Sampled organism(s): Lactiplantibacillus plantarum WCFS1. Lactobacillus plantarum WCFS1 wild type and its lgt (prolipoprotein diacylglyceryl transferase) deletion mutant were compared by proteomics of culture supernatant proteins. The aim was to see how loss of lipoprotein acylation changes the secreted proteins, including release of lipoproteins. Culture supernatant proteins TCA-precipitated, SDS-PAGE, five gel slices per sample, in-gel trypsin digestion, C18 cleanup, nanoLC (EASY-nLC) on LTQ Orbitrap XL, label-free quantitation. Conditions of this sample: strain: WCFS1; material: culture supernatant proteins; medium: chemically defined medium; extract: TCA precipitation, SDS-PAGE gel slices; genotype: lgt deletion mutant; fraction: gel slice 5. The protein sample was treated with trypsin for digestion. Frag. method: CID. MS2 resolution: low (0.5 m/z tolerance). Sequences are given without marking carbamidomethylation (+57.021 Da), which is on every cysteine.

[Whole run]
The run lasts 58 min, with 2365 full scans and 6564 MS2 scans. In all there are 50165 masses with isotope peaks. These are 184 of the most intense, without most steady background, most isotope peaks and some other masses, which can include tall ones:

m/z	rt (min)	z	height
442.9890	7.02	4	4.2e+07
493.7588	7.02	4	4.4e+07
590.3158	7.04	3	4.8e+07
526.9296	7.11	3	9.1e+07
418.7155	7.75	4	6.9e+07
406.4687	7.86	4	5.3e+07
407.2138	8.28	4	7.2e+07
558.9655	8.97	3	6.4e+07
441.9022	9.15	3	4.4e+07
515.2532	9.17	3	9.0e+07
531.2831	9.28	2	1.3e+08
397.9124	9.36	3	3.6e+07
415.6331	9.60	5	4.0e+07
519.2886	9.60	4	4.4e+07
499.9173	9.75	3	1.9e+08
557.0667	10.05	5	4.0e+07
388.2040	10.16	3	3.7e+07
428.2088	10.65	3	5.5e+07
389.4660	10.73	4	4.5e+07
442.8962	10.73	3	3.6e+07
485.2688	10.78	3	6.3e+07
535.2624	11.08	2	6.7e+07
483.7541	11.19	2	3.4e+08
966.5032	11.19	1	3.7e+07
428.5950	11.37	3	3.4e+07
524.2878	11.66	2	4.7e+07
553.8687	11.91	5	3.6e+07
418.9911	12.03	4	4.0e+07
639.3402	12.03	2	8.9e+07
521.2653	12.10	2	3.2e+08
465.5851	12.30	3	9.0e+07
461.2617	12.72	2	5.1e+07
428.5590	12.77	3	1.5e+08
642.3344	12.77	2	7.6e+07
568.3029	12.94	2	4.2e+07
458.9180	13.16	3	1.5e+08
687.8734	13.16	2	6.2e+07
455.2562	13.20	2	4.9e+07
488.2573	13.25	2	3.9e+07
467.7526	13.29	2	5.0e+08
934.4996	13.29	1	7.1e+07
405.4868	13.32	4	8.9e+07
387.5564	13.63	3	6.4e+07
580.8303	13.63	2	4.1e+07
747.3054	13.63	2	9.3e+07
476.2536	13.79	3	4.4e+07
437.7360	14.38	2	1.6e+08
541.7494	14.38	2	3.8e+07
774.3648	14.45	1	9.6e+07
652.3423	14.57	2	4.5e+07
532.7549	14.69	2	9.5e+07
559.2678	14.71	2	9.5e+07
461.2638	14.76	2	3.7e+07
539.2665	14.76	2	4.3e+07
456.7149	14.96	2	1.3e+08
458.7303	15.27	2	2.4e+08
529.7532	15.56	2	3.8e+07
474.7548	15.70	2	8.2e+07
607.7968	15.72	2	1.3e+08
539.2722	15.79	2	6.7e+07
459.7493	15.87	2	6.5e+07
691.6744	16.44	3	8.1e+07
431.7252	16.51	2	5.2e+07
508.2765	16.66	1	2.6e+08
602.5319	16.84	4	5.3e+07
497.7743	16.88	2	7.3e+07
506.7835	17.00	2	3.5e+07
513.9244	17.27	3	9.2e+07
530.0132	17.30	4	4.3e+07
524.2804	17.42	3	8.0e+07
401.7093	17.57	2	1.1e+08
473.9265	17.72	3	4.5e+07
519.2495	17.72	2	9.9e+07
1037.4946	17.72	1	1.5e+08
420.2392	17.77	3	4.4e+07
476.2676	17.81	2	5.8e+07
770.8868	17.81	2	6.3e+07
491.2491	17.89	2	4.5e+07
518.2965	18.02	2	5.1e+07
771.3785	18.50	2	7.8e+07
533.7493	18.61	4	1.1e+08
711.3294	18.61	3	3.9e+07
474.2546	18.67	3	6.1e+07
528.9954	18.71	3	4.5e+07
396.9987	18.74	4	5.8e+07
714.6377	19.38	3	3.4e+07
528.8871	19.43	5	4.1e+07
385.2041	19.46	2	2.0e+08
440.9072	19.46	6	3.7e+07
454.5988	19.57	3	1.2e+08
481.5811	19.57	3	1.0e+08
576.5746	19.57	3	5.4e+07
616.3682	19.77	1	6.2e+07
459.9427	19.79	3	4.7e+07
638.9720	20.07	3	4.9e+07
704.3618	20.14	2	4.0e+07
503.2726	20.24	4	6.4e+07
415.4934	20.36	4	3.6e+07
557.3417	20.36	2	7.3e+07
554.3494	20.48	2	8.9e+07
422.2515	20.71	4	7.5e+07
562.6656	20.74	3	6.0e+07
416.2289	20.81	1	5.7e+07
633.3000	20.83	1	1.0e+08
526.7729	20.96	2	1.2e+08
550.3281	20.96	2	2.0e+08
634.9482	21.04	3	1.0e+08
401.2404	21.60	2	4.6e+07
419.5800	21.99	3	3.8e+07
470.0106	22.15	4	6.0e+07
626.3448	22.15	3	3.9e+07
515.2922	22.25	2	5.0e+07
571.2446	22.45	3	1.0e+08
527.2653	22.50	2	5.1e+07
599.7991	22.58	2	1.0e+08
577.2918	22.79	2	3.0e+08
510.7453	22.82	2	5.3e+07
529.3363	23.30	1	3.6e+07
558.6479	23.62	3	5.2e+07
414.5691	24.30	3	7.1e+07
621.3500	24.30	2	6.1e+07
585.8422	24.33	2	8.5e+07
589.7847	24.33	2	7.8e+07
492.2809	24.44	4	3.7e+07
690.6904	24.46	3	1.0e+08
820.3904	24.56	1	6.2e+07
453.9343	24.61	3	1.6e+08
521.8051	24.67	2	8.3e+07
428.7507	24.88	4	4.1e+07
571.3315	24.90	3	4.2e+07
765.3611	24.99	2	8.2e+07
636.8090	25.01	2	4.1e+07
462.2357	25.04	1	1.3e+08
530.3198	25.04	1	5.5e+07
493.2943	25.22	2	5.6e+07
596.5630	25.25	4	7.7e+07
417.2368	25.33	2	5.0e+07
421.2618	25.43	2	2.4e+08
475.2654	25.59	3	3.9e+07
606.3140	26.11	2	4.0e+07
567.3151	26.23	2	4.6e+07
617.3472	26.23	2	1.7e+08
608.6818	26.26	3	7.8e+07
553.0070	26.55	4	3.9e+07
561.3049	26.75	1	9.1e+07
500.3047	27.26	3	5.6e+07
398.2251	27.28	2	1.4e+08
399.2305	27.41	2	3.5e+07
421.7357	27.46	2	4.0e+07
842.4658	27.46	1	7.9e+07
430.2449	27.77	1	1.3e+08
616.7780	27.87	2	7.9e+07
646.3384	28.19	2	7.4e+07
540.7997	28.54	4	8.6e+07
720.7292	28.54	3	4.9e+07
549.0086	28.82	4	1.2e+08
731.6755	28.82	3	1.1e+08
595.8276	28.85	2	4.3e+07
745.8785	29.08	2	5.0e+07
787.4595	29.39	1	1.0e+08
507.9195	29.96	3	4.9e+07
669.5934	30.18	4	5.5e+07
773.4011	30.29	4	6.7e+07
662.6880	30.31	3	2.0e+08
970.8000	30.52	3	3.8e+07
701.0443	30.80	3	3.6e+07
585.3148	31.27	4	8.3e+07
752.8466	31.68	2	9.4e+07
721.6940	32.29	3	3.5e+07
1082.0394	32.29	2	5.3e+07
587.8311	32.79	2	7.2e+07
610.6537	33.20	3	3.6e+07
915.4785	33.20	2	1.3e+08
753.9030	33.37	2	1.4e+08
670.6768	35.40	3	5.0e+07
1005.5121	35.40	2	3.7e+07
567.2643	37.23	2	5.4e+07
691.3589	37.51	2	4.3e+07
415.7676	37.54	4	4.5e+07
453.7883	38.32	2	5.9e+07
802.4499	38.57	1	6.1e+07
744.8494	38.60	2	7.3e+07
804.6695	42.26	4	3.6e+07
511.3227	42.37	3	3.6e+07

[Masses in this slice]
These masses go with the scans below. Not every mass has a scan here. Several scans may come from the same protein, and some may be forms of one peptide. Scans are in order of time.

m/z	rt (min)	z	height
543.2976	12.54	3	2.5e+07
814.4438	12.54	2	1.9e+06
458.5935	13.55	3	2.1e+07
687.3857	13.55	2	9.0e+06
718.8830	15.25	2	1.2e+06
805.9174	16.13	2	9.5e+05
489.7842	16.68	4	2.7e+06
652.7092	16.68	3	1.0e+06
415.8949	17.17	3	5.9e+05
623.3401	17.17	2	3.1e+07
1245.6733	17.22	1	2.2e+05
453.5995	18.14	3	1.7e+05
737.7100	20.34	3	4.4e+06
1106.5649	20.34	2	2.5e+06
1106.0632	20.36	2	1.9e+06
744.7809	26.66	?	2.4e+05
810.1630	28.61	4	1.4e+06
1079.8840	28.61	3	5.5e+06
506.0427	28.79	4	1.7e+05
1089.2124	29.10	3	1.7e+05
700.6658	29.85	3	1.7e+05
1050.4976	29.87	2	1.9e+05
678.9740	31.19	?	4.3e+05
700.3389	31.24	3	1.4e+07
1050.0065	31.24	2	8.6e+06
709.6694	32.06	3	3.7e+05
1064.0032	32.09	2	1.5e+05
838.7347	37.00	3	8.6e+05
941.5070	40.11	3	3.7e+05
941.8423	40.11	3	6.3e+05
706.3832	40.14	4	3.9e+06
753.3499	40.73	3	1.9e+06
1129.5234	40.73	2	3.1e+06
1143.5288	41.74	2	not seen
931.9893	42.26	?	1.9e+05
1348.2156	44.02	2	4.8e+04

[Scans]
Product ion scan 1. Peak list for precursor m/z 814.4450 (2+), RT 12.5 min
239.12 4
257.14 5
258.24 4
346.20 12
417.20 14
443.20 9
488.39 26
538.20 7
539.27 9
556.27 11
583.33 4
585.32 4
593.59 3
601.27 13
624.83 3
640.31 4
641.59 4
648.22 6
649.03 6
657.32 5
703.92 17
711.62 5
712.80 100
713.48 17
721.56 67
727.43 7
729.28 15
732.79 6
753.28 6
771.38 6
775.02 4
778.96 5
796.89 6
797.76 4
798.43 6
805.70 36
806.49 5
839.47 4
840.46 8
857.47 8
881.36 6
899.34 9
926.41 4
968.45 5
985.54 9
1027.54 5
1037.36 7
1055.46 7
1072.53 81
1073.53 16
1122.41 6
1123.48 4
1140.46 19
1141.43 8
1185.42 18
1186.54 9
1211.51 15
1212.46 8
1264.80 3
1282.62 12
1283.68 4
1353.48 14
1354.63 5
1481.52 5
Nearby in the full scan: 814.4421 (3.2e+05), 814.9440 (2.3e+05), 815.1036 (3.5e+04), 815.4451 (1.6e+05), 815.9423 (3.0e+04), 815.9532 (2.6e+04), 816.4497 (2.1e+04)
Interpreted peaks: 346.20 y3 +AQK; 417.20 y4 +A; 488.39 y5 +A; 601.27 y6 +I; 729.28 y7 +K; 857.47 y8 +Q; 985.54 y9 +Q; 1072.53 y10 +S; 1185.42 y11 +I; 593.59 y11++; 657.32 y12++ +Q; 721.56 y13++ +Q; 778.96 y14++ +D; 443.20 b4; 556.27 b5 +I; 771.38 b7 +SQ; 899.34 b8 +Q; 1027.54 b9 +K; 1140.46 b10 +I; 1211.51 b11 +A; 1282.62 b12 +A; 1353.48 b13 +A; 1481.52 b14 +Q; 257.14 y2-H2O; 583.33 y6-H2O; 839.47 y8-H2O; 840.46 y8-NH3; 968.45 y9-NH3; 1055.46 y10-NH3; 538.20 b5-H2O; 539.27 b5-NH3; 753.28 b7-H2O; 881.36 b8-H2O; 1122.41 b10-H2O; 1264.80 b12-H2O; 805.70 precursor-H2O++; 1073.53 y10 13C; 1141.43 b10 13C; 1186.54 y11 13C; 1212.46 b11 13C; 1283.68 b12 13C; 1354.63 b13 13C
Rank 1: ADQQISQQKIAAAQK
Assignment confidence: 0.99
Source protein: Lipoprotein (lp_0473, F9UKV7)

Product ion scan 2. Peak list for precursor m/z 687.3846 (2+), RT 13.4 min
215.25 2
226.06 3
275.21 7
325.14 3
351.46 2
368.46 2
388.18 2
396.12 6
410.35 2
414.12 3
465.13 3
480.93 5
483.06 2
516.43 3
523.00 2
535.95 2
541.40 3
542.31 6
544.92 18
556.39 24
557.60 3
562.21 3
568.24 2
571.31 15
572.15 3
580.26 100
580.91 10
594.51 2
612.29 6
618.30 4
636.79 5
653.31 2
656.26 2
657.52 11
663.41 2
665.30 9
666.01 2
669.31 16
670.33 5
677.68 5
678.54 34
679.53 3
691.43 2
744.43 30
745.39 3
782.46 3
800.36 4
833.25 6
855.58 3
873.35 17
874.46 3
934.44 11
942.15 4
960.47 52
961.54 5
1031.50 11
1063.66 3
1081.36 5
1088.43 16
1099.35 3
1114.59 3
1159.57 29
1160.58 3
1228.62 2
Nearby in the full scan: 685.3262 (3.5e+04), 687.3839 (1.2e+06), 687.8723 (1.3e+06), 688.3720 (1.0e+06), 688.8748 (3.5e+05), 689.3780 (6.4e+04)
Interpreted peaks: 275.21 y2 +KK; 388.18 y3 +I; 556.39 y5 +PA; 657.52 y6 +T; 744.43 y7 +S; 873.35 y8 +E; 960.47 y9 +S; 1031.50 y10 +A; 516.43 y10++; 1088.43 y11 +G; 544.92 y11++; 1159.57 y12 +A; 580.26 y12++; 215.25 b2 +TL; 414.12 b5 +AGA; 855.58 y8-H2O; 571.31 y12-H2O++; 325.14 b4-H2O; 396.12 b5-H2O; 483.06 b6-H2O; 612.29 b7-H2O; 800.36 b9-H2O; 1081.36 b12-H2O; 678.54 precursor-H2O++; 745.39 y7 13C; 874.46 y8 13C; 961.54 y9 13C; 1160.58 y12 13C
Rank 1: TLAGASESTPAIKK
Assignment confidence: 0.99
Source protein: Lipoprotein (lp_0473, F9UKV7)

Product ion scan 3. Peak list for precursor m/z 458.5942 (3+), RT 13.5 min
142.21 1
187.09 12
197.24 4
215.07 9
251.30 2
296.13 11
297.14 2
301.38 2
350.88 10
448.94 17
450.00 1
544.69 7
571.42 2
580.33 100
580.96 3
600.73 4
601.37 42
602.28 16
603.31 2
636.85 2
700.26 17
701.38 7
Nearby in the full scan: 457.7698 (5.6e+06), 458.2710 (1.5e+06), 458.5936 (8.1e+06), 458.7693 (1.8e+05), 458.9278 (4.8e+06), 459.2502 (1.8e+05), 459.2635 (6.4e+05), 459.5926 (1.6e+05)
The same neutral mass as scan 2, at another charge and at about the same time. The peaks in common include that scan's b2, y11++ and y12++.
Interpreted peaks: 544.69 y11++; 580.33 y12++ +A; 215.07 b2 +TL; 197.24 b2-H2O; 187.09 a2
Rank 1: TLAGASESTPAIKK
Assignment confidence: 0.60
Source protein: Lipoprotein (lp_0473, F9UKV7), if the peptide is right

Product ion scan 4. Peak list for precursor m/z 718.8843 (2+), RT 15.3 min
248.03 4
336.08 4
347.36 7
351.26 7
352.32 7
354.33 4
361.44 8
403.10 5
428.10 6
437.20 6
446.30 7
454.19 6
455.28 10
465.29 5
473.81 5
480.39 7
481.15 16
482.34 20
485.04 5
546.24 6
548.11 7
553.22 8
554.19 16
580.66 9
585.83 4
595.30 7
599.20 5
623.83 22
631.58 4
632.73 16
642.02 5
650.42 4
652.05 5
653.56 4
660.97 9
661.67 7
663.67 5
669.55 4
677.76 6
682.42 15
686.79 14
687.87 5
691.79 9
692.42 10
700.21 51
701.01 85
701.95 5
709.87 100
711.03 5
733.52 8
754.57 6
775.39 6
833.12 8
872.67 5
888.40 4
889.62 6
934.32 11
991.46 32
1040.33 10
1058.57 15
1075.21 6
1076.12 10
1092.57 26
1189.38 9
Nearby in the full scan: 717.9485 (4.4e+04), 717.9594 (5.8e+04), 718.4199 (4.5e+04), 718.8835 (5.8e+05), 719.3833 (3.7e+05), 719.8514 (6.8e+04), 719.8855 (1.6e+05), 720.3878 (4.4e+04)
Interpreted peaks: 248.03 y2 +TK; 361.44 y3 +L; 733.52 y7; 934.32 y9 +NS; 991.46 y10 +G; 1092.57 y11 +T; 632.73 y13++ +TA; 446.30 b5; 1189.38 b13; 623.83 y13-H2O++; 428.10 b5-H2O; 485.04 b6-H2O; 599.20 b7-H2O; 888.40 b10-H2O; 1058.57 b12-H2O; 709.87 precursor-H2O++
Rank 1: ATTATGNSTTAVLTK
Assignment confidence: 0.99
Source protein: Lipoprotein (lp_0473, F9UKV7)

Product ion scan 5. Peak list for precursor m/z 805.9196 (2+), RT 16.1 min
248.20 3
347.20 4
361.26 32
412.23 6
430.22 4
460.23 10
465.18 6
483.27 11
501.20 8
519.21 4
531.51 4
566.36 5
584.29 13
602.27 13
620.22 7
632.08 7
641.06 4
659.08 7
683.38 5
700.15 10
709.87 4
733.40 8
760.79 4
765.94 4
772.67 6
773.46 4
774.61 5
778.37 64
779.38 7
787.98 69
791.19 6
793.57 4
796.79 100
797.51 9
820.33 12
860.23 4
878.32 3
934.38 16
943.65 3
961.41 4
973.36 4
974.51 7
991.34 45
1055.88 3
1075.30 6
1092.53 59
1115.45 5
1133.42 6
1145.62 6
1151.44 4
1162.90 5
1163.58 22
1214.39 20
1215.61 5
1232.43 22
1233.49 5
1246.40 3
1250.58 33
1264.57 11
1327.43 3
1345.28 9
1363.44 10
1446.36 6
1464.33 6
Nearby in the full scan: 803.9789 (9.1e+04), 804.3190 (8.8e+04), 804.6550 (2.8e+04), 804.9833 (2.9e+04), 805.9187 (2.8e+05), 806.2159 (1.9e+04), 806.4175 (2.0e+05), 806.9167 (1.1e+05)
Against scan 4, this peptide measures about 174.07 Da heavier. The peaks in common include that scan's y2, y3, y7, y9, y10 and y11. Shifted by that mass: scan 4's b5 to 620.22 (b7 here), b13 to 1363.44 (b15 here).
Interpreted peaks: 248.20 y2 +TK; 361.26 y3 +L; 460.23 y4 +V; 733.40 y7 +TTA; 820.33 y8 +S; 934.38 y9 +N; 991.34 y10 +G; 1092.53 y11 +T; 1163.58 y12 +A; 1264.57 y13 +T; 683.38 y14++ +T; 347.20 b4; 519.21 b6 +TA; 620.22 b7 +T; 791.19 b9 +GN; 878.32 b10 +S; 1151.44 b13 +TTA; 1250.58 b14 +V; 1363.44 b15 +L; 973.36 y10-H2O; 974.51 y10-NH3; 1145.62 y12-H2O; 430.22 b5-H2O; 501.20 b6-H2O; 602.27 b7-H2O; 659.08 b8-H2O; 860.23 b10-H2O; 961.41 b11-H2O; 1133.42 b13-H2O; 1232.43 b14-H2O; 796.79 precursor-H2O++
Rank 1: SSATTATGNSTTAVLTK
Assignment confidence: 0.99
Source protein: Lipoprotein (lp_0473, F9UKV7)

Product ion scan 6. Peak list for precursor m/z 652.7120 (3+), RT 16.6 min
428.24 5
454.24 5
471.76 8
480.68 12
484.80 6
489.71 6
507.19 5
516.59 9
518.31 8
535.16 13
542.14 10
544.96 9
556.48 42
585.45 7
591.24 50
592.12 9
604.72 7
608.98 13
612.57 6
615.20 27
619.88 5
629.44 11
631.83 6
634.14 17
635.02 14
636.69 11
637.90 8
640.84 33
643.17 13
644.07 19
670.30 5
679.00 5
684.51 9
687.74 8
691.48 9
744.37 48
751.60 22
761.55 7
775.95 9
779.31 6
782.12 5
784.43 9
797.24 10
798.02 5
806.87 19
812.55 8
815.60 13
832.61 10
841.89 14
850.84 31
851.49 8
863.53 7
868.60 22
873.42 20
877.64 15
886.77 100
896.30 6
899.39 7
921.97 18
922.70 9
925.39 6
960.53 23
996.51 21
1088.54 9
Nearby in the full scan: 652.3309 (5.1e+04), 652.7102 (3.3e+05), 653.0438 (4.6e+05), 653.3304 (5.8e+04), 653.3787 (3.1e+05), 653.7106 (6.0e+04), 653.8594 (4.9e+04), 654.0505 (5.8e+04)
Against scan 2, the neutral mass is about 582.36 Da heavier. Shared peaks include scan 2's y5, y7, y8, y9, y10++, y11 and y11++. Moved by the same mass: that scan's b5 to 996.51 (b11 here).
Interpreted peaks: 556.48 y5; 744.37 y7 +ST; 873.42 y8 +E; 960.53 y9 +S; 516.59 y10++ +A; 1088.54 y11 +G; 544.96 y11++; 636.69 y13++ +LA; 751.60 y15++ +KT; 815.60 y16++ +Q; 850.84 y17++ +A; 886.77 y18++ +A; 591.24 y18+++; 921.97 y19++ +A; 615.20 y19+++; 684.51 b7; 868.60 b9 +LA; 925.39 b10 +G; 996.51 b11 +A; 542.14 b12++ +S; 775.95 b17-H2O++; 832.61 b18-H2O++; 841.89 b18++ or y17-H2O++
Rank 1: IAAAQKTLAGASESTPAIKK
Assignment confidence: 0.99
Source protein: Lipoprotein (lp_0473, F9UKV7)

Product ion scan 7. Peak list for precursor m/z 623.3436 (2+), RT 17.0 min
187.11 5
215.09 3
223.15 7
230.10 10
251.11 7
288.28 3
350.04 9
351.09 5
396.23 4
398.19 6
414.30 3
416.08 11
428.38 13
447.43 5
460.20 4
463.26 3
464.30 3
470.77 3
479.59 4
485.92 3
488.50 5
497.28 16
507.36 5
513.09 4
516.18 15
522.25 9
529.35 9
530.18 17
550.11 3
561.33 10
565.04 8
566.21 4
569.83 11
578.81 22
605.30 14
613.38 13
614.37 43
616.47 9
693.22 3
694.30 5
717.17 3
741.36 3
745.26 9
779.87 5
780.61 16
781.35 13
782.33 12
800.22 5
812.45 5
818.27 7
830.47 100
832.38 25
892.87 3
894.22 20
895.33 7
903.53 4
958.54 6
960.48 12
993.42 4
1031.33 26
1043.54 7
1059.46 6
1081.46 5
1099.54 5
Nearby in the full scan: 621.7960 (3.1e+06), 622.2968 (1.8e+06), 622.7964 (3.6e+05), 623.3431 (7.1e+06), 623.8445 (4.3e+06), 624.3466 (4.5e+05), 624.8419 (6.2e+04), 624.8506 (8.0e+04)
Compared with scan 2, this peptide measures about 128.08 Da lighter. Shared peaks include scan 2's b2 and b5. Shifted by that mass: scan 2's y5 to 428.38 (y4 here), y6 to 529.35 (y5 here), y7 to 616.47 (y6 here), y8 to 745.26 (y7 here), y9 to 832.38 (y8 here).
Interpreted peaks: 428.38 y4; 529.35 y5 +T; 616.47 y6 +S; 745.26 y7 +E; 832.38 y8 +S; 903.53 y9 +A; 960.48 y10 +G; 1031.33 y11 +A; 516.18 y11++; 215.09 b2 +TL; 414.30 b5 +AGA; 717.17 b8 +SES; 818.27 b9 +T; 1099.54 b12 +PAI; 396.23 b5-H2O; 800.22 b9-H2O; 1081.46 b12-H2O; 187.11 a2; 958.54 a11; 614.37 precursor-H2O++
Rank 1: TLAGASESTPAIK
Assignment confidence: 0.99
Source protein: Lipoprotein (lp_0473, F9UKV7)

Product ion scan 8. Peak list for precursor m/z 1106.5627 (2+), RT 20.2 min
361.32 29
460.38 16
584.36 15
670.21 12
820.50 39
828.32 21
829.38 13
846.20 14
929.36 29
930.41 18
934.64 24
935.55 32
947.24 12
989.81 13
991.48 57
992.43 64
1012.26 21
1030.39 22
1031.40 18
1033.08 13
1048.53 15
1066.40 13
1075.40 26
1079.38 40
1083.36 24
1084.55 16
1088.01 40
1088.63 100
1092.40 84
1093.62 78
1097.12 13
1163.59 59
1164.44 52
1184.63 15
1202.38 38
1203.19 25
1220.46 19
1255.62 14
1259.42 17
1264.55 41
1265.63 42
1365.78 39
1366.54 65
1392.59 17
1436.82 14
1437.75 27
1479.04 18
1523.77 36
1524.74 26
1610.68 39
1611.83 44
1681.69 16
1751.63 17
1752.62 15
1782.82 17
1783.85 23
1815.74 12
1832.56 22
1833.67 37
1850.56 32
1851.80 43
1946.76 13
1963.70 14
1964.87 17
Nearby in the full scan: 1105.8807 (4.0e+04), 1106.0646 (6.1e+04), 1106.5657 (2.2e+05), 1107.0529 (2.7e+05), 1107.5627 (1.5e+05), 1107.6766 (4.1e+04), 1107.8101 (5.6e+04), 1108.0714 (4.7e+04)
Interpreted peaks: 361.32 y3 +LTK; 460.38 y4 +V; 820.50 y8; 934.64 y9 +N; 991.48 y10 +G; 1092.40 y11 +T; 1163.59 y12 +A; 1264.55 y13 +T; 1365.78 y14 +T; 1436.82 y15 +A; 1523.77 y16 +S; 1610.68 y17 +S; 1681.69 y18 +A; 1782.82 y19 +T; 846.20 b10; 947.24 b11 +T; 1048.53 b12 +T; 1220.46 b14 +AT; 1751.63 b20; 1963.70 b22 +VL; 1075.40 y11-NH3; 584.36 b7-NH3; 670.21 b8-H2O; 828.32 b10-H2O; 929.36 b11-H2O; 1030.39 b12-H2O; 1259.42 b15-H2O; 1946.76 b22-NH3; 1097.12 precursor-H2O++; 1164.44 y12 13C; 1524.74 y16 13C; 1611.83 y17 13C; 1752.62 b20 13C; 1964.87 b22 13C
Rank 1: NTGGVTASSATTATGNSTTAVLTK as its M+1 isotope
Assignment confidence: 0.60
Alternatives: NTGGVTASSATTATGN(deam)STTAVLTK [0.40]
Source protein: Lipoprotein (lp_0473, F9UKV7)

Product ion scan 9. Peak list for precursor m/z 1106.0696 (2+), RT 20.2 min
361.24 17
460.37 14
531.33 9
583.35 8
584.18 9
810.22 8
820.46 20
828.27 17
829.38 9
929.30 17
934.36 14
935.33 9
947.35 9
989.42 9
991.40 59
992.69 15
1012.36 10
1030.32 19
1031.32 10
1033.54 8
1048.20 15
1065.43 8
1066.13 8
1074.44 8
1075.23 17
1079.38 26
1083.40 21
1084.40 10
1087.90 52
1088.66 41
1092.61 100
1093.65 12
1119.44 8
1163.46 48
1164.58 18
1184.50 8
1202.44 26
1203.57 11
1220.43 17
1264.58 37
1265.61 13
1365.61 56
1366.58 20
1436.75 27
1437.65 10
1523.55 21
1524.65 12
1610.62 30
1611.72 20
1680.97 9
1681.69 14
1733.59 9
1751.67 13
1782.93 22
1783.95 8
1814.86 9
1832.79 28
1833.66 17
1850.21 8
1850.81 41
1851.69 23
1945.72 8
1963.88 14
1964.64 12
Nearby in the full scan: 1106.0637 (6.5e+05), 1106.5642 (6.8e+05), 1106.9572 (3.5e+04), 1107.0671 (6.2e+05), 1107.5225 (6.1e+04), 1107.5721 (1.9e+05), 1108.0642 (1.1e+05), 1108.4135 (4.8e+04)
Compared with scan 5, the neutral mass is about 600.30 Da heavier. The peaks in common include scan 5's y3, y4, y8, y9, y10, y11, y12 and y13. Moved by the same mass: that scan's b4 to 947.35 (b11 here), b6 to 1119.44 (b13 here), b7 to 1220.43 (b14 here), b13 to 1751.67 (b20 here), b14 to 1850.81 (b21 here).
Interpreted peaks: 361.24 y3 +LTK; 460.37 y4 +V; 531.33 y5 +A; 820.46 y8 +STT; 934.36 y9 +N; 991.40 y10 +G; 1092.61 y11 +T; 1163.46 y12 +A; 1264.58 y13 +T; 1365.61 y14 +T; 1436.75 y15 +A; 1523.55 y16 +S; 1610.62 y17 +S; 1681.69 y18 +A; 1782.93 y19 +T; 947.35 b11; 1048.20 b12 +T; 1119.44 b13 +A; 1220.43 b14 +T; 1751.67 b20; 1850.81 b21 +V; 1963.88 b22 +L; 1074.44 y11-H2O; 583.35 b7-H2O; 584.18 b7-NH3; 828.27 b10-H2O; 929.30 b11-H2O; 1030.32 b12-H2O; 1202.44 b14-H2O; 1733.59 b20-H2O; 1832.79 b21-H2O; 1945.72 b22-H2O; 935.33 y9 13C; 1093.65 y11 13C; 1164.58 y12 13C; 1203.57 b14-H2O 13C; 1265.61 y13 13C; 1366.58 y14 13C; 1437.65 y15 13C; 1524.65 y16 13C; 1611.72 y17 13C; 1783.95 y19 13C; 1833.66 b21-H2O 13C; 1851.69 b21 13C
Rank 1: NTGGVTASSATTATGNSTTAVLTK
Assignment confidence: 0.99
Source protein: Lipoprotein (lp_0473, F9UKV7)

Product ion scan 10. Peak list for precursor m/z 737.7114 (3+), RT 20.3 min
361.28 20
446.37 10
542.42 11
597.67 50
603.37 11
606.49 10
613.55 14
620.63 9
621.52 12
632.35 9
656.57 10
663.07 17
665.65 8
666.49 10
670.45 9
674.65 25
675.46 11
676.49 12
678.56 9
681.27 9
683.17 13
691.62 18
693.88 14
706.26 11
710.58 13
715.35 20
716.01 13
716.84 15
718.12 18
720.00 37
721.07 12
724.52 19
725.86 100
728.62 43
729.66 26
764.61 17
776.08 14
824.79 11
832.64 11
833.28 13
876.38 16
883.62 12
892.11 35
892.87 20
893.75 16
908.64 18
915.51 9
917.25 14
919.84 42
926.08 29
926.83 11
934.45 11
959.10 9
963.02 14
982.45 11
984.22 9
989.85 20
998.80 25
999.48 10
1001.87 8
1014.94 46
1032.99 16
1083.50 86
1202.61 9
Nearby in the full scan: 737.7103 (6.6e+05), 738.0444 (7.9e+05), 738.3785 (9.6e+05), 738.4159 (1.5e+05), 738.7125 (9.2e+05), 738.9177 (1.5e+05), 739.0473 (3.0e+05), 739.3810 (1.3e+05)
Interpreted peaks: 361.28 y3 +LTK; 632.35 y6 +TAV; 934.45 y9 +NST; 892.11 y19++; 998.80 y22++ +GGV; 876.38 b20++; 926.08 b21++ +V; 982.45 b22++ +L; 1032.99 b23++ +T
Rank 1: NTGGVTASSATTATGNSTTAVLTK
Assignment confidence: 0.90
Source protein: Lipoprotein (lp_0473, F9UKV7)

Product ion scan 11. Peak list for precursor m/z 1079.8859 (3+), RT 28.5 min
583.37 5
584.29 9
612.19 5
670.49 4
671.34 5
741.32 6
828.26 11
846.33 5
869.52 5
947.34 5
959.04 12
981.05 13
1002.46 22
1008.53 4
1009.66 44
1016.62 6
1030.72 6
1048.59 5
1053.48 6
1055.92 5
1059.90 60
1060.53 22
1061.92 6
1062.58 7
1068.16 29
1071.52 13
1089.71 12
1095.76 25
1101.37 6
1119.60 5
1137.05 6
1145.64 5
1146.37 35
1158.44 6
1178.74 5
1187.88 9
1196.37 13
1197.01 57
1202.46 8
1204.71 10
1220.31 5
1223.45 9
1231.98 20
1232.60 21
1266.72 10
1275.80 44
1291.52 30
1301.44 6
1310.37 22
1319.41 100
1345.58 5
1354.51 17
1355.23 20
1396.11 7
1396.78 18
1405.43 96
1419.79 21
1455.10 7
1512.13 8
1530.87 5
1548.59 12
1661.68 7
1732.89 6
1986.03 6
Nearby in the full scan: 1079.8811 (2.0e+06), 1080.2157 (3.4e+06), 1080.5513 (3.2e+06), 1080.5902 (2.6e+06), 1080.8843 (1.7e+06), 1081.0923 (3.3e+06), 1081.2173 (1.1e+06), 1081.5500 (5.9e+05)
Compared with scan 9, this peptide measures about 1026.51 Da heavier. The peaks in common include that scan's b11, b12 and b13.
Interpreted peaks: 981.05 y18++; 1009.66 y19++ +G; 1059.90 y20++ +T; 1095.76 y21++ +A; 1146.37 y22++ +T; 1197.01 y23++ +T; 1232.60 y24++ +A; 1275.80 y25++ +S; 1319.41 y26++ +S; 1354.51 y27++ +A; 1405.43 y28++ +T; 1455.10 y29++ +V; 1512.13 y31++ +GG; 846.33 b10; 947.34 b11 +T; 1048.59 b12 +T; 1119.60 b13 +A; 1137.05 y22-H2O++; 1187.88 y23-H2O++; 1266.72 y25-H2O++; 1310.37 y26-H2O++; 583.37 b7-H2O; 584.29 b7-NH3; 671.34 b8-NH3; 828.26 b10-H2O; 1101.37 b13-H2O; 1202.46 b14-H2O; 1223.45 y24-H2O++ or y24-NH3++
Rank 1: NTGGVTASSATTATGNSTTAVLTKADQQISQQK
Assignment confidence: 0.90
Source protein: Lipoprotein (lp_0473, F9UKV7)

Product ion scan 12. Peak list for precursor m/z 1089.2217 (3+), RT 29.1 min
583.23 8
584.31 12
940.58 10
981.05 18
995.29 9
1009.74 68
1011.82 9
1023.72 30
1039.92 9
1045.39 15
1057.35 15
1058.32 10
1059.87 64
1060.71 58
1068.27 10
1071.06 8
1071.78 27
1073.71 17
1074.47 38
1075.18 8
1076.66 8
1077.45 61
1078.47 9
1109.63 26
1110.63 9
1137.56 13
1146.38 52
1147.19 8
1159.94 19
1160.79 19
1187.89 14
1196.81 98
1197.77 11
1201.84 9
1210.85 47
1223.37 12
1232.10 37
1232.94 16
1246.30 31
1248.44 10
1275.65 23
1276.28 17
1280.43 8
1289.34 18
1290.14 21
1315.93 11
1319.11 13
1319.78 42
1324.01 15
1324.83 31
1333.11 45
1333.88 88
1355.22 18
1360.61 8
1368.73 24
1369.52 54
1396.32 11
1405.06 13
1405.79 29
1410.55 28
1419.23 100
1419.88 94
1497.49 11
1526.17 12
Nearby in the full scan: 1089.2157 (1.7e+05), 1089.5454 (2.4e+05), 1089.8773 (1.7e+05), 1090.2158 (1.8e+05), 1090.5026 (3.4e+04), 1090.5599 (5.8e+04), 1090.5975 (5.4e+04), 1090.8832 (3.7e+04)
Interpreted peaks: 1045.39 y9; 981.05 y18++; 1009.74 y19++ +G; 1059.87 y20++ +T; 1196.81 y23++ +TTA; 1232.10 y24++ +A; 1275.65 y25++ +S; 1333.11 y26++ +S(fo); 1368.73 y27++ +A; 1419.23 y28++ +T; 1497.49 y30++ +GV; 1526.17 y31++ +G; 1076.66 b12; 1248.44 b14 +AT; 583.23 b7-H2O; 584.31 b7-NH3; 1146.38 y22++ or b25++
Rank 1: NTGGVTAS(fo)SATTATGNSTTAVLTKADQQISQQK
Assignment confidence: 0.25
Alternatives: NTGGVTASS(fo)ATTATGNSTTAVLTKADQQISQQK [0.10]
Source protein: Lipoprotein (lp_0473, F9UKV7), if the peptide is right

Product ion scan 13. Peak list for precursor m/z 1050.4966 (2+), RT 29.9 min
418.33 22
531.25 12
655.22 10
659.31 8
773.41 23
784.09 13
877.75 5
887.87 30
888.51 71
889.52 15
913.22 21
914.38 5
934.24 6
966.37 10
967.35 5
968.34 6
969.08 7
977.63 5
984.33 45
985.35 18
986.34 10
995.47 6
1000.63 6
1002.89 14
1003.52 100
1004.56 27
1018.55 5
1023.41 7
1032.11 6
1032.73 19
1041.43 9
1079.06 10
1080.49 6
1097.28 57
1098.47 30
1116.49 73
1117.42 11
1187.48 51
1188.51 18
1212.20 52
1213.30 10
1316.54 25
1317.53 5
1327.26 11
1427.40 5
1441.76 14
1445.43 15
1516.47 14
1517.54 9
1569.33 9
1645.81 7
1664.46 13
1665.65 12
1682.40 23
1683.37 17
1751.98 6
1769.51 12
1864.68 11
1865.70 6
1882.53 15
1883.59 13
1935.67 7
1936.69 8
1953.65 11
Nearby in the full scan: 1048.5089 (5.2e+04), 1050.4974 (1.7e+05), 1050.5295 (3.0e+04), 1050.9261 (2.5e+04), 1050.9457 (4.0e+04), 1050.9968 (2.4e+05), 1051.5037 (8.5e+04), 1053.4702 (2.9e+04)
Interpreted peaks: 418.33 y4; 531.25 y5 +L; 659.31 y6 +Q; 773.41 y7 +N; 888.51 y8 +N(deam); 1003.52 y9 +D; 1116.49 y10 +L; 1187.48 y11 +A; 1316.54 y12 +E; 1445.43 y13 +E; 1516.47 y14 +A; 1645.81 y15 +E; 969.08 y17++ +YQ; 655.22 b5; 784.09 b6 +E; 913.22 b7 +E; 984.33 b8 +A; 1097.28 b9 +L; 1212.20 b10 +D; 1327.26 b11 +N(deam); 1569.33 b13 +NQ; 1682.40 b14 +L; 1769.51 b15 +S; 1882.53 b16 +L; 1953.65 b17 +A; 1427.40 y13-H2O; 966.37 b8-H2O; 1080.49 b9-NH3; 1664.46 b14-H2O; 1864.68 b16-H2O; 1935.67 b17-H2O; 1041.43 precursor-H2O++; 889.52 y8 13C; 914.38 b7 13C; 985.35 b8 13C; 1004.56 y9 13C; 1098.47 b9 13C; 1117.42 y10 13C; 1188.51 y11 13C; 1213.30 b10 13C; 1317.53 y12 13C; 1517.54 y14 13C; 1683.37 b14 13C; 1883.59 b16 13C
Rank 1: YYQEAEEALDN(deam)NQLSLAK
Assignment confidence: 0.90
Alternatives: YYQEAEEALDNN(deam)QLSLAK [0.05]
Source protein: Lipoprotein (lp_0473, F9UKV7)

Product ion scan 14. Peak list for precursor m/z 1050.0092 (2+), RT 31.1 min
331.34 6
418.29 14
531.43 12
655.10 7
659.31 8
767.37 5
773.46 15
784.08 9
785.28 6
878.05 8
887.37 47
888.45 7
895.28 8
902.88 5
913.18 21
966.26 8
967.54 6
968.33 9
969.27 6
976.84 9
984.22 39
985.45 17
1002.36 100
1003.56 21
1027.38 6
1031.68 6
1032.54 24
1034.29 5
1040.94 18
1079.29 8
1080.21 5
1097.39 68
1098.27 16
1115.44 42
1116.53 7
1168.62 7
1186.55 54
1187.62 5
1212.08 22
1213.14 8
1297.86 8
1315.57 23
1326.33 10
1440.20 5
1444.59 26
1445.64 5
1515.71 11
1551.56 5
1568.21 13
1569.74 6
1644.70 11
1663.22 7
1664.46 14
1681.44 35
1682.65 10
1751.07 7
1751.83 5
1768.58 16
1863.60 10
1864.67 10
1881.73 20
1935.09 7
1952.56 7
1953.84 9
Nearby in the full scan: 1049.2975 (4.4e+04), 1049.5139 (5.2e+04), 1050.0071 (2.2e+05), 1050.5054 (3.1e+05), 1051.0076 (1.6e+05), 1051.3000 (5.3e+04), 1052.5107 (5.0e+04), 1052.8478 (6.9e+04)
Relative to scan 13, the neutral mass is about 0.97 Da lighter. The peaks in common include that scan's b6, b7, b8, b9, y4, y5, y6 and y7.
Interpreted peaks: 331.34 y3 +LAK; 418.29 y4 +S; 531.43 y5 +L; 659.31 y6 +Q; 773.46 y7 +N; 887.37 y8 +N; 1002.36 y9 +D; 1115.44 y10 +L; 1186.55 y11 +A; 1315.57 y12 +E; 1444.59 y13 +E; 1515.71 y14 +A; 1644.70 y15 +E; 968.33 y17++ +YQ; 655.10 b5; 784.08 b6 +E; 913.18 b7 +E; 984.22 b8 +A; 1097.39 b9 +L; 1326.33 b11 +DN; 1681.44 b14 +NQL; 1768.58 b15 +S; 1881.73 b16 +L; 1952.56 b17 +A; 1168.62 y11-H2O; 878.05 y16-H2O++; 767.37 b6-NH3; 895.28 b7-H2O; 966.26 b8-H2O; 1079.29 b9-H2O; 1551.56 b13-NH3; 1664.46 b14-NH3; 1863.60 b16-H2O; 1040.94 precursor-H2O++; 888.45 y8 13C; 1003.56 y9 13C; 1098.27 b9 13C; 1116.53 y10 13C; 1187.62 y11 13C; 1445.64 y13 13C
Rank 1: YYQEAEEALDNNQLSLAK
Assignment confidence: 0.99
Source protein: Lipoprotein (lp_0473, F9UKV7)

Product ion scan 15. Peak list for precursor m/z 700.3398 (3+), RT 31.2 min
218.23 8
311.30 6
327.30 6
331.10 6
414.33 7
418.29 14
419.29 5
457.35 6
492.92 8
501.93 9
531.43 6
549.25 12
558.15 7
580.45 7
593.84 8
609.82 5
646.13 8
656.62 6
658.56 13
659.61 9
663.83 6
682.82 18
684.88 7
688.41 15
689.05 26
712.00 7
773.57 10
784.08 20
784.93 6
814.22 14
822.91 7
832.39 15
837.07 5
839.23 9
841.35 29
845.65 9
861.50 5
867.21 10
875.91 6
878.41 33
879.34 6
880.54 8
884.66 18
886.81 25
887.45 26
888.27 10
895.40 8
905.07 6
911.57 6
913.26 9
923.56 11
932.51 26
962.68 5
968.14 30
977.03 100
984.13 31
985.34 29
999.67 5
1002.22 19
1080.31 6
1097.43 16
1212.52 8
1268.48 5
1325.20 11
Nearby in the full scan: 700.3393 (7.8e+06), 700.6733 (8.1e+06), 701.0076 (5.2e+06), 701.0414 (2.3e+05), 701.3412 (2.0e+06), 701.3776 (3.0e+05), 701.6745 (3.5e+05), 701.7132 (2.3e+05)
The same neutral mass as scan 14, at another charge and at about the same time. Shared peaks include that scan's b7, b8, b9, y3, y4, y5, y7 and y8.
Interpreted peaks: 218.23 y2 +AK; 331.10 y3 +L; 418.29 y4 +S; 531.43 y5 +L; 773.57 y7 +NQ; 887.45 y8 +N; 501.93 y9++ +D; 558.15 y10++ +L; 593.84 y11++ +A; 658.56 y12++ +E; 822.91 y15++ +EAE; 886.81 y16++ +Q; 784.08 b6; 913.26 b7 +E; 984.13 b8 +A; 1097.43 b9 +L; 1212.52 b10 +D; 663.83 b11++ +N; 841.35 b14++ +NQL; 884.66 b15++ +S; 977.03 b17++ +LA; 895.40 b7-H2O; 832.39 b14-H2O++; 875.91 b15-H2O++; 932.51 b16-H2O++; 549.25 b9++ or y10-H2O++; 878.41 y16-NH3++ or y16-H2O++; 968.14 b17-H2O++ or y17++; 419.29 y4 13C; 888.27 y8 13C
Rank 1: YYQEAEEALDNNQLSLAK
Assignment confidence: 0.99
Source protein: Lipoprotein (lp_0473, F9UKV7)

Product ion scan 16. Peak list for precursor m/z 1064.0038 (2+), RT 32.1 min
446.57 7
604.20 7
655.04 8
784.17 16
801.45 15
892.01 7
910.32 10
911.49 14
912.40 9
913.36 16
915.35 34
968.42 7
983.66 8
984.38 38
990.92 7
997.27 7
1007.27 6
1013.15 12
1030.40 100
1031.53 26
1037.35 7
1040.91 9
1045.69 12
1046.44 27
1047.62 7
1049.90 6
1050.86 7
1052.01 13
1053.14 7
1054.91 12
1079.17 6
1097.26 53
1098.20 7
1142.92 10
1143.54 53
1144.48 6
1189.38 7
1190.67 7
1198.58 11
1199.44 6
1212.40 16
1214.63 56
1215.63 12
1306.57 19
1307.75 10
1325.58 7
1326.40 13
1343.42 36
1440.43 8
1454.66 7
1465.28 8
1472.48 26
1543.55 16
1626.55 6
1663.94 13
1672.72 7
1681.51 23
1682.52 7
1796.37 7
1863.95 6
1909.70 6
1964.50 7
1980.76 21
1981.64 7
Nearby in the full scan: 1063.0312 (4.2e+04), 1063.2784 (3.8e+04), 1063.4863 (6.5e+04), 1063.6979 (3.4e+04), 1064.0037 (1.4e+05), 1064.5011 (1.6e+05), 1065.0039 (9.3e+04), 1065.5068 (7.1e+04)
Against scan 14, the neutral mass is about 27.99 Da heavier. Recurring here: scan 14's b5, b6, b7, b8, b9, b11 and b14. Moved by the same mass: scan 14's b16 to 1909.70, b17 to 1980.76, y7 to 801.45, y8 to 915.35, y9 to 1030.40.
Interpreted peaks: 801.45 y7; 915.35 y8 +N; 1030.40 y9 +D; 1143.54 y10 +L; 1214.63 y11 +A; 1343.42 y12 +E; 1472.48 y13 +E; 1543.55 y14 +A; 1672.72 y15 +E; 655.04 b5; 784.17 b6 +E; 913.36 b7 +E; 984.38 b8 +A; 1097.26 b9 +L; 1212.40 b10 +D; 1326.40 b11 +N; 1440.43 b12 +N; 1681.51 b14 +QL; 1909.70 b16 +S(fo)L; 1980.76 b17 +A; 1325.58 y12-H2O; 1454.66 y13-H2O; 892.01 y16-H2O++; 1079.17 b9-H2O; 1054.91 precursor-H2O++; 1031.53 y9 13C; 1098.20 b9 13C; 1144.48 y10 13C; 1215.63 y11 13C; 1682.52 b14 13C; 1981.64 b17 13C
Rank 1: YYQEAEEALDNNQLS(fo)LAK
Assignment confidence: 0.85
Source protein: Lipoprotein (lp_0473, F9UKV7)

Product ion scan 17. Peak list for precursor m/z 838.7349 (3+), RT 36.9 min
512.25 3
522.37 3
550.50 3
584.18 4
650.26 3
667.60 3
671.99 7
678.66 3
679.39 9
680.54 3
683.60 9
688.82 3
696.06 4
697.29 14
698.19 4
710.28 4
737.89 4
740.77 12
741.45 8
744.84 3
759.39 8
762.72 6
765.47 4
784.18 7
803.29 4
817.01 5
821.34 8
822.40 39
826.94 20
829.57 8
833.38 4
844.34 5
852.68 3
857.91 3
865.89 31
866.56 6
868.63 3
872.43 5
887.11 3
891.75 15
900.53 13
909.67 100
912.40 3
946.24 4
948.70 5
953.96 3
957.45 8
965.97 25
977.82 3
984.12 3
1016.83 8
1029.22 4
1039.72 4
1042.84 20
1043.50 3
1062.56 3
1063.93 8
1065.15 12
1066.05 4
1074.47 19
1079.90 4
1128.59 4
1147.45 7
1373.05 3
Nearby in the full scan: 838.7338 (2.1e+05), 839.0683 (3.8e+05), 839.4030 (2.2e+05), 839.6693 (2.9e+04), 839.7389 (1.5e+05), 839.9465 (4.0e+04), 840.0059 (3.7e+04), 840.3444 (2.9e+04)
Interpreted peaks: 683.60 y13++; 740.77 y14++ +D; 822.40 y15++ +Y; 865.89 y16++ +S; 909.67 y17++ +S; 965.97 y18++ +L; 1074.47 y20++ +DT; 584.18 b5; 697.29 b6 +L; 1042.84 b20++; 900.53 y17-H2O++; 1065.15 y20-H2O++; 679.39 b6-H2O; 957.45 y18-NH3++ or y18-H2O++; 680.54 b6-H2O 13C; 698.19 b6 13C
Rank 1: GYFDTLSSYDGTTDASFIAARQK
Assignment confidence: 0.90
Source protein: Lipoprotein (lp_0473, F9UKV7)

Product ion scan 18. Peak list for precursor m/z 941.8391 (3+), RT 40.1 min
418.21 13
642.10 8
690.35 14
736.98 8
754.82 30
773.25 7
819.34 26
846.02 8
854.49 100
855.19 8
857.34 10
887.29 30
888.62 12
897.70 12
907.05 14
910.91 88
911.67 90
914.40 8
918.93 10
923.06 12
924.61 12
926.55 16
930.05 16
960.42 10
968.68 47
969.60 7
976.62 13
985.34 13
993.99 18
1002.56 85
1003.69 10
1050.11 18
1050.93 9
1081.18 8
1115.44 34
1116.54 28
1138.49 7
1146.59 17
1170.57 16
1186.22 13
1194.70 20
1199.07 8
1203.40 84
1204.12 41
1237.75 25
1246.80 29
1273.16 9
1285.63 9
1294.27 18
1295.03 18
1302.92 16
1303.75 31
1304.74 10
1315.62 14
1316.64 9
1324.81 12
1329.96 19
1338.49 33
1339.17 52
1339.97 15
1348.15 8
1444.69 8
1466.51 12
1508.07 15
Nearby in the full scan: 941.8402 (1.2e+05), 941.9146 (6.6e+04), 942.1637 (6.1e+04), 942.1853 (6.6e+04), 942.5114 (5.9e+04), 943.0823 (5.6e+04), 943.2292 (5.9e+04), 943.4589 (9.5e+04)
Interpreted peaks: 418.21 y4; 773.25 y7 +NQL; 1002.56 y9 +DN; 1115.44 y10 +L; 1315.62 y12 +EA; 1444.69 y13 +E; 1050.11 y18++; 1170.57 y20++ +LK; 1199.07 y21++ +G; 1348.15 y24++ +LAL; 690.35 b12++; 754.82 b13++ +E; 819.34 b14++ +E; 854.49 b15++ +A; 910.91 b16++ +L; 1146.59 b20++; 1203.40 b21++ +L; 1302.92 b23++ +SL; 1339.17 b24++ +A; 642.10 y6-NH3; 985.34 y9-NH3; 1237.75 b22-H2O++; 1294.27 b23-H2O++; 887.29 y8 or b8; 968.68 b17++ or y17++; 1246.80 b22++ or y22-H2O++; 1003.69 y9 13C; 1116.54 y10 13C; 1316.64 y12 13C
Rank 1: KLALGLKYYQEAEEALDNNQLSLAK as its M+1 isotope
Assignment confidence: 0.95
Source protein: Lipoprotein (lp_0473, F9UKV7)

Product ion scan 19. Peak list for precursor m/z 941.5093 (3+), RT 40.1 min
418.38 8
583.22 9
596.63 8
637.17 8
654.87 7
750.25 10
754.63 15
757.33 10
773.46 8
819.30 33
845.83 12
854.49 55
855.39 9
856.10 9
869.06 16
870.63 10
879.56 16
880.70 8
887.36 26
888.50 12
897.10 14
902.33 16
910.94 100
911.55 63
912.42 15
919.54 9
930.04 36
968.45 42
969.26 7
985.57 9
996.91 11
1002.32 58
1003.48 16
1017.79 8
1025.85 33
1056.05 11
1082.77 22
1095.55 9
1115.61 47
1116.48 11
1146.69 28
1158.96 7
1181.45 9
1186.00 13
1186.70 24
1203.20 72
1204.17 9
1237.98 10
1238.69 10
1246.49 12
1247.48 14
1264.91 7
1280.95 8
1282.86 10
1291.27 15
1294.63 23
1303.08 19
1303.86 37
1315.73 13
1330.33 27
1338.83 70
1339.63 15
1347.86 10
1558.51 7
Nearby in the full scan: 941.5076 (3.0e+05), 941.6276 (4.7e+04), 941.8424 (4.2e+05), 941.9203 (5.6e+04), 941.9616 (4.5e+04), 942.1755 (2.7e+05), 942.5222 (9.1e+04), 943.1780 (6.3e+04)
Compared with scan 14, the neutral mass is about 723.50 Da heavier. The peaks in common include that scan's y4, y7, y9, y10, y11 and y12.
Interpreted peaks: 418.38 y4; 773.46 y7 +NQL; 1002.32 y9 +DN; 1115.61 y10 +L; 1186.70 y11 +A; 1315.73 y12 +E; 1291.27 y23++; 1347.86 y24++ +L; 654.87 b11++; 754.63 b13++ +AE; 819.30 b14++ +E; 854.49 b15++ +A; 910.94 b16++ +L; 1025.85 b18++ +DN; 1082.77 b19++ +N; 1146.69 b20++ +Q; 1203.20 b21++ +L; 1303.08 b23++ +SL; 1338.83 b24++ +A; 887.36 y8 or b8; 968.45 y17++ or b17++; 1246.49 b22++ or y22-H2O++; 1003.48 y9 13C; 1116.48 y10 13C
Rank 1: KLALGLKYYQEAEEALDNNQLSLAK
Assignment confidence: 0.99
Source protein: Lipoprotein (lp_0473, F9UKV7)

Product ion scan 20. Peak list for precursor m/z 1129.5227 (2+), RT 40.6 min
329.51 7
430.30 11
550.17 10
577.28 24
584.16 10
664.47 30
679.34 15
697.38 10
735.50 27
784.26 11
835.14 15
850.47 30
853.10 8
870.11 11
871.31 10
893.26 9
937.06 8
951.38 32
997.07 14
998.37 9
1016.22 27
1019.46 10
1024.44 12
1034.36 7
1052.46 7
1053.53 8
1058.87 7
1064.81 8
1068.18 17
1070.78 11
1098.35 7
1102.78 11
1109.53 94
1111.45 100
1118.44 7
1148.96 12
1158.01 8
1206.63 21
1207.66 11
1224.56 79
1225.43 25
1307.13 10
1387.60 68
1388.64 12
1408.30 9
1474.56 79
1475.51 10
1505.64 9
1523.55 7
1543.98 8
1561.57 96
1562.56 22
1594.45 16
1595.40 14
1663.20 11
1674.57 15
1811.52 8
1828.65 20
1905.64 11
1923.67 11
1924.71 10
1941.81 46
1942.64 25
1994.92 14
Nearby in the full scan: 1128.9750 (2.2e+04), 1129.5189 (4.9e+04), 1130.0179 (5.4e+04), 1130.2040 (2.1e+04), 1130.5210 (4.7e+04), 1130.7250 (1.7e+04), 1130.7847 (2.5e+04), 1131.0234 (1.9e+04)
Interpreted peaks: 430.30 y4; 577.28 y5 +F; 664.47 y6 +S; 735.50 y7 +A; 850.47 y8 +D; 951.38 y9 +T; 1052.46 y10 +T; 1109.53 y11 +G; 1224.56 y12 +D; 1387.60 y13 +Y; 1474.56 y14 +S; 1561.57 y15 +S; 1674.57 y16 +L; 1019.46 y19++ +FDT; 584.16 b5; 697.38 b6 +L; 784.26 b7 +S; 1034.36 b9 +SY; 1408.30 b13; 1523.55 b14 +D; 1594.45 b15 +A; 1828.65 b17 +SF; 1941.81 b18 +I; 937.06 y18-H2O++; 679.34 b6-H2O; 1016.22 b9-H2O; 1505.64 b14-H2O; 1923.67 b18-H2O; 1994.92 b19-H2O; 1206.63 b11 or y12-H2O; 1225.43 y12 13C; 1388.64 y13 13C; 1475.51 y14 13C; 1562.56 y15 13C; 1595.40 b15 13C; 1924.71 b18-H2O 13C; 1942.64 b18 13C
Rank 1: GYFDTLSSYDGTTDASFIAAR
Assignment confidence: 0.99
Source protein: Lipoprotein (lp_0473, F9UKV7)

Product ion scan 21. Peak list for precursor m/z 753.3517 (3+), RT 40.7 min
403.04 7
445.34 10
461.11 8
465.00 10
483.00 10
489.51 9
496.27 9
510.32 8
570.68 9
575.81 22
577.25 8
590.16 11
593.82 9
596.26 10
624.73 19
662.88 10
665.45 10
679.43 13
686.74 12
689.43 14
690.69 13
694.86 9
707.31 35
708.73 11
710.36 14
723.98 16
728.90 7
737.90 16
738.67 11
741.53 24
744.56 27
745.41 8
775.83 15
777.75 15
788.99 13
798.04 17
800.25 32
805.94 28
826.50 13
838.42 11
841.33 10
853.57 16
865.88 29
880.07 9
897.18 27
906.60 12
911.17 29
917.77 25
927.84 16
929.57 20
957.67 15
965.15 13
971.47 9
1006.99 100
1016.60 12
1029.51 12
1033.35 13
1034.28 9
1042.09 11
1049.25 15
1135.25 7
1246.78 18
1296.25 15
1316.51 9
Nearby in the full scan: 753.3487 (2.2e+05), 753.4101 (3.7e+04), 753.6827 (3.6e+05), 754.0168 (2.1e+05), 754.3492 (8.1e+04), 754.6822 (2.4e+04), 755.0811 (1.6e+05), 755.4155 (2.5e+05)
Interpreted peaks: 577.25 y5; 737.90 y14++; 483.00 b4; 798.04 b15++; 841.33 b16++ +S; 971.47 b18++ +FI; 1006.99 b19++ +A; 728.90 y14-H2O++; 788.99 b15-H2O++
Rank 1: GYFDTLSSYDGTTDASFIAAR
Assignment confidence: 0.60
Source protein: Lipoprotein (lp_0473, F9UKV7), if the peptide is right

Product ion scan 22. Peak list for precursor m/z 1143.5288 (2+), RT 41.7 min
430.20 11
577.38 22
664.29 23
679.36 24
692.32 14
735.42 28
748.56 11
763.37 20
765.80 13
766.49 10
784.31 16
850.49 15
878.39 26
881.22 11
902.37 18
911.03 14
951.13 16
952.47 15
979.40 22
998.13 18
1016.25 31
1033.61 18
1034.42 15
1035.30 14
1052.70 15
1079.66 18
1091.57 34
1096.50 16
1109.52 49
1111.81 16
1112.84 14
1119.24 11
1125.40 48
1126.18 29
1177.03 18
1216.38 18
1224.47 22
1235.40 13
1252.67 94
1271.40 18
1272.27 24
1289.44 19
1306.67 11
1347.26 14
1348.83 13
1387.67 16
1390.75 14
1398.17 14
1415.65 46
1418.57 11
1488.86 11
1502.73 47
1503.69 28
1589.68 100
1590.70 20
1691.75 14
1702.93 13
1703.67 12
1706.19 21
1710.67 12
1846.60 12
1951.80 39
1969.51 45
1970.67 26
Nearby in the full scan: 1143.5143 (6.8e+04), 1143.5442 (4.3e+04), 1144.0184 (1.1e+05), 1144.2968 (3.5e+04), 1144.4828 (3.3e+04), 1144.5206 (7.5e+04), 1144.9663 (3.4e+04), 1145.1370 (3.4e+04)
Interpreted peaks: no assignments
Rank 1: no reliable match

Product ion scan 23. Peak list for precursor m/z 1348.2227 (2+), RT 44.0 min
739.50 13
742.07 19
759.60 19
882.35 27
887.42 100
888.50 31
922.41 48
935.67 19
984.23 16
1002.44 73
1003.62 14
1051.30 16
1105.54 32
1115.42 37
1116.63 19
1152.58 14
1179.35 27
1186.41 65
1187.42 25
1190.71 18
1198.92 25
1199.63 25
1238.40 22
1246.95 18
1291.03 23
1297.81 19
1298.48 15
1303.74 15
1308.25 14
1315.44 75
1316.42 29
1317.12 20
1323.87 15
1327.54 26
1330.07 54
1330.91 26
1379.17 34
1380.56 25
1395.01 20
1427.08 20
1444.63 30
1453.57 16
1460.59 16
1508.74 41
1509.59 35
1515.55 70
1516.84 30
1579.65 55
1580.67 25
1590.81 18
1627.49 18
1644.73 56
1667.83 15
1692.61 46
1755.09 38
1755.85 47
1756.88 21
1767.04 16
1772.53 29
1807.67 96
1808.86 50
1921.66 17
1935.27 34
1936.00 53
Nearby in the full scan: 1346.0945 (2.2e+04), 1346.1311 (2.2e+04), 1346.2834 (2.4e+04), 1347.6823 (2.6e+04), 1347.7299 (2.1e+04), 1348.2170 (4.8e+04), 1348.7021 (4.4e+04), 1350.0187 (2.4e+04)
Interpreted peaks: 887.42 y8; 1002.44 y9 +D; 1115.42 y10 +L; 1186.41 y11 +A; 1315.44 y12 +E; 1444.63 y13 +E; 1515.55 y14 +A; 1644.73 y15 +E; 1772.53 y16 +Q; 1936.00 y17 +Y; 1198.92 y21++; 1291.03 y23++ +AL; 922.41 b8; 1179.35 b10 +QE; 1508.74 b13 +AEE; 1579.65 b14 +A; 1692.61 b15 +L; 1807.67 b16 +D; 1921.66 b17 +N; 1298.48 y12-NH3; 888.50 y8 13C; 1003.62 y9 13C; 1187.42 y11 13C; 1316.42 y12 13C; 1509.59 b13 13C; 1580.67 b14 13C; 1808.86 b16 13C
Rank 1: LALGLKYYQEAEEALDNNQLSLAK as its M+1 isotope
Assignment confidence: 0.99
Source protein: Lipoprotein (lp_0473, F9UKV7)

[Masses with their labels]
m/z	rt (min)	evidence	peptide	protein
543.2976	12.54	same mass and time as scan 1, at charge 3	ADQQISQQKIAAAQK	Lipoprotein (F9UKV7)
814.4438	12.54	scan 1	ADQQISQQKIAAAQK	Lipoprotein (F9UKV7)
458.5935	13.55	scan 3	TLAGASESTPAIKK (uncertain)	Lipoprotein (F9UKV7), if the peptide is right
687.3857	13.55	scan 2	TLAGASESTPAIKK	Lipoprotein (F9UKV7)
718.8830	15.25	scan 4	ATTATGNSTTAVLTK	Lipoprotein (F9UKV7)
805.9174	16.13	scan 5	SSATTATGNSTTAVLTK	Lipoprotein (F9UKV7)
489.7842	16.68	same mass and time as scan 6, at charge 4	IAAAQKTLAGASESTPAIKK	Lipoprotein (F9UKV7)
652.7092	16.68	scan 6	IAAAQKTLAGASESTPAIKK	Lipoprotein (F9UKV7)
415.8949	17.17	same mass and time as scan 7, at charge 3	TLAGASESTPAIK	Lipoprotein (F9UKV7)
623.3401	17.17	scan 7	TLAGASESTPAIK	Lipoprotein (F9UKV7)
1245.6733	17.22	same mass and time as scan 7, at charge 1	TLAGASESTPAIK	Lipoprotein (F9UKV7)
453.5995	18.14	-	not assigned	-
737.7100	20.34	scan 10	NTGGVTASSATTATGNSTTAVLTK	Lipoprotein (F9UKV7)
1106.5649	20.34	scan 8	NTGGVTASSATTATGNSTTAVLTK as its M+1 isotope (uncertain)	Lipoprotein (F9UKV7)
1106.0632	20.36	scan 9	NTGGVTASSATTATGNSTTAVLTK	Lipoprotein (F9UKV7)
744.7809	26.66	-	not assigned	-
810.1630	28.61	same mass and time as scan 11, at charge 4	NTGGVTASSATTATGNSTTAVLTKADQQISQQK	Lipoprotein (F9UKV7)
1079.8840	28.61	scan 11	NTGGVTASSATTATGNSTTAVLTKADQQISQQK	Lipoprotein (F9UKV7)
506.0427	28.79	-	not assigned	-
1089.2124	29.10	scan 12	NTGGVTAS(fo)SATTATGNSTTAVLTKADQQISQQK (only a guess)	Lipoprotein (F9UKV7), if the peptide is right
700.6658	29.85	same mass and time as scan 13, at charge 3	YYQEAEEALDN(deam)NQLSLAK (site uncertain)	Lipoprotein (F9UKV7)
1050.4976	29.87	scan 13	YYQEAEEALDN(deam)NQLSLAK (site uncertain)	Lipoprotein (F9UKV7)
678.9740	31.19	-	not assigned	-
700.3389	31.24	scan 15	YYQEAEEALDNNQLSLAK	Lipoprotein (F9UKV7)
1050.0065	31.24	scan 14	YYQEAEEALDNNQLSLAK	Lipoprotein (F9UKV7)
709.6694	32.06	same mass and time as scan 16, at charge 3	YYQEAEEALDNNQLS(fo)LAK	Lipoprotein (F9UKV7)
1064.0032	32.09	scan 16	YYQEAEEALDNNQLS(fo)LAK	Lipoprotein (F9UKV7)
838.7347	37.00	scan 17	GYFDTLSSYDGTTDASFIAARQK	Lipoprotein (F9UKV7)
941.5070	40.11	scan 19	KLALGLKYYQEAEEALDNNQLSLAK	Lipoprotein (F9UKV7)
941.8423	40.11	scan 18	KLALGLKYYQEAEEALDNNQLSLAK as its M+1 isotope	Lipoprotein (F9UKV7)
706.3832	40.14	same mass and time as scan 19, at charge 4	KLALGLKYYQEAEEALDNNQLSLAK	Lipoprotein (F9UKV7)
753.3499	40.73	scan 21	GYFDTLSSYDGTTDASFIAAR (uncertain)	Lipoprotein (F9UKV7), if the peptide is right
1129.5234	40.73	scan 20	GYFDTLSSYDGTTDASFIAAR	Lipoprotein (F9UKV7)
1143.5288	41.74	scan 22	not assigned	-
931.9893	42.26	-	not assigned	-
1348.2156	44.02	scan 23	LALGLKYYQEAEEALDNNQLSLAK as its M+1 isotope	Lipoprotein (F9UKV7)

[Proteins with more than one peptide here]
- Scans 1, 2, 4, 5, 6, 7, 8, 9, 10, 11, 13, 14, 15, 16, 17, 18, 19, 20 and 23: 13 peptides of Lipoprotein (lp_0473, F9UKV7). These scans cover residues 28-127 of its 328 residues. Scans 3, 12 and 21 may belong here too.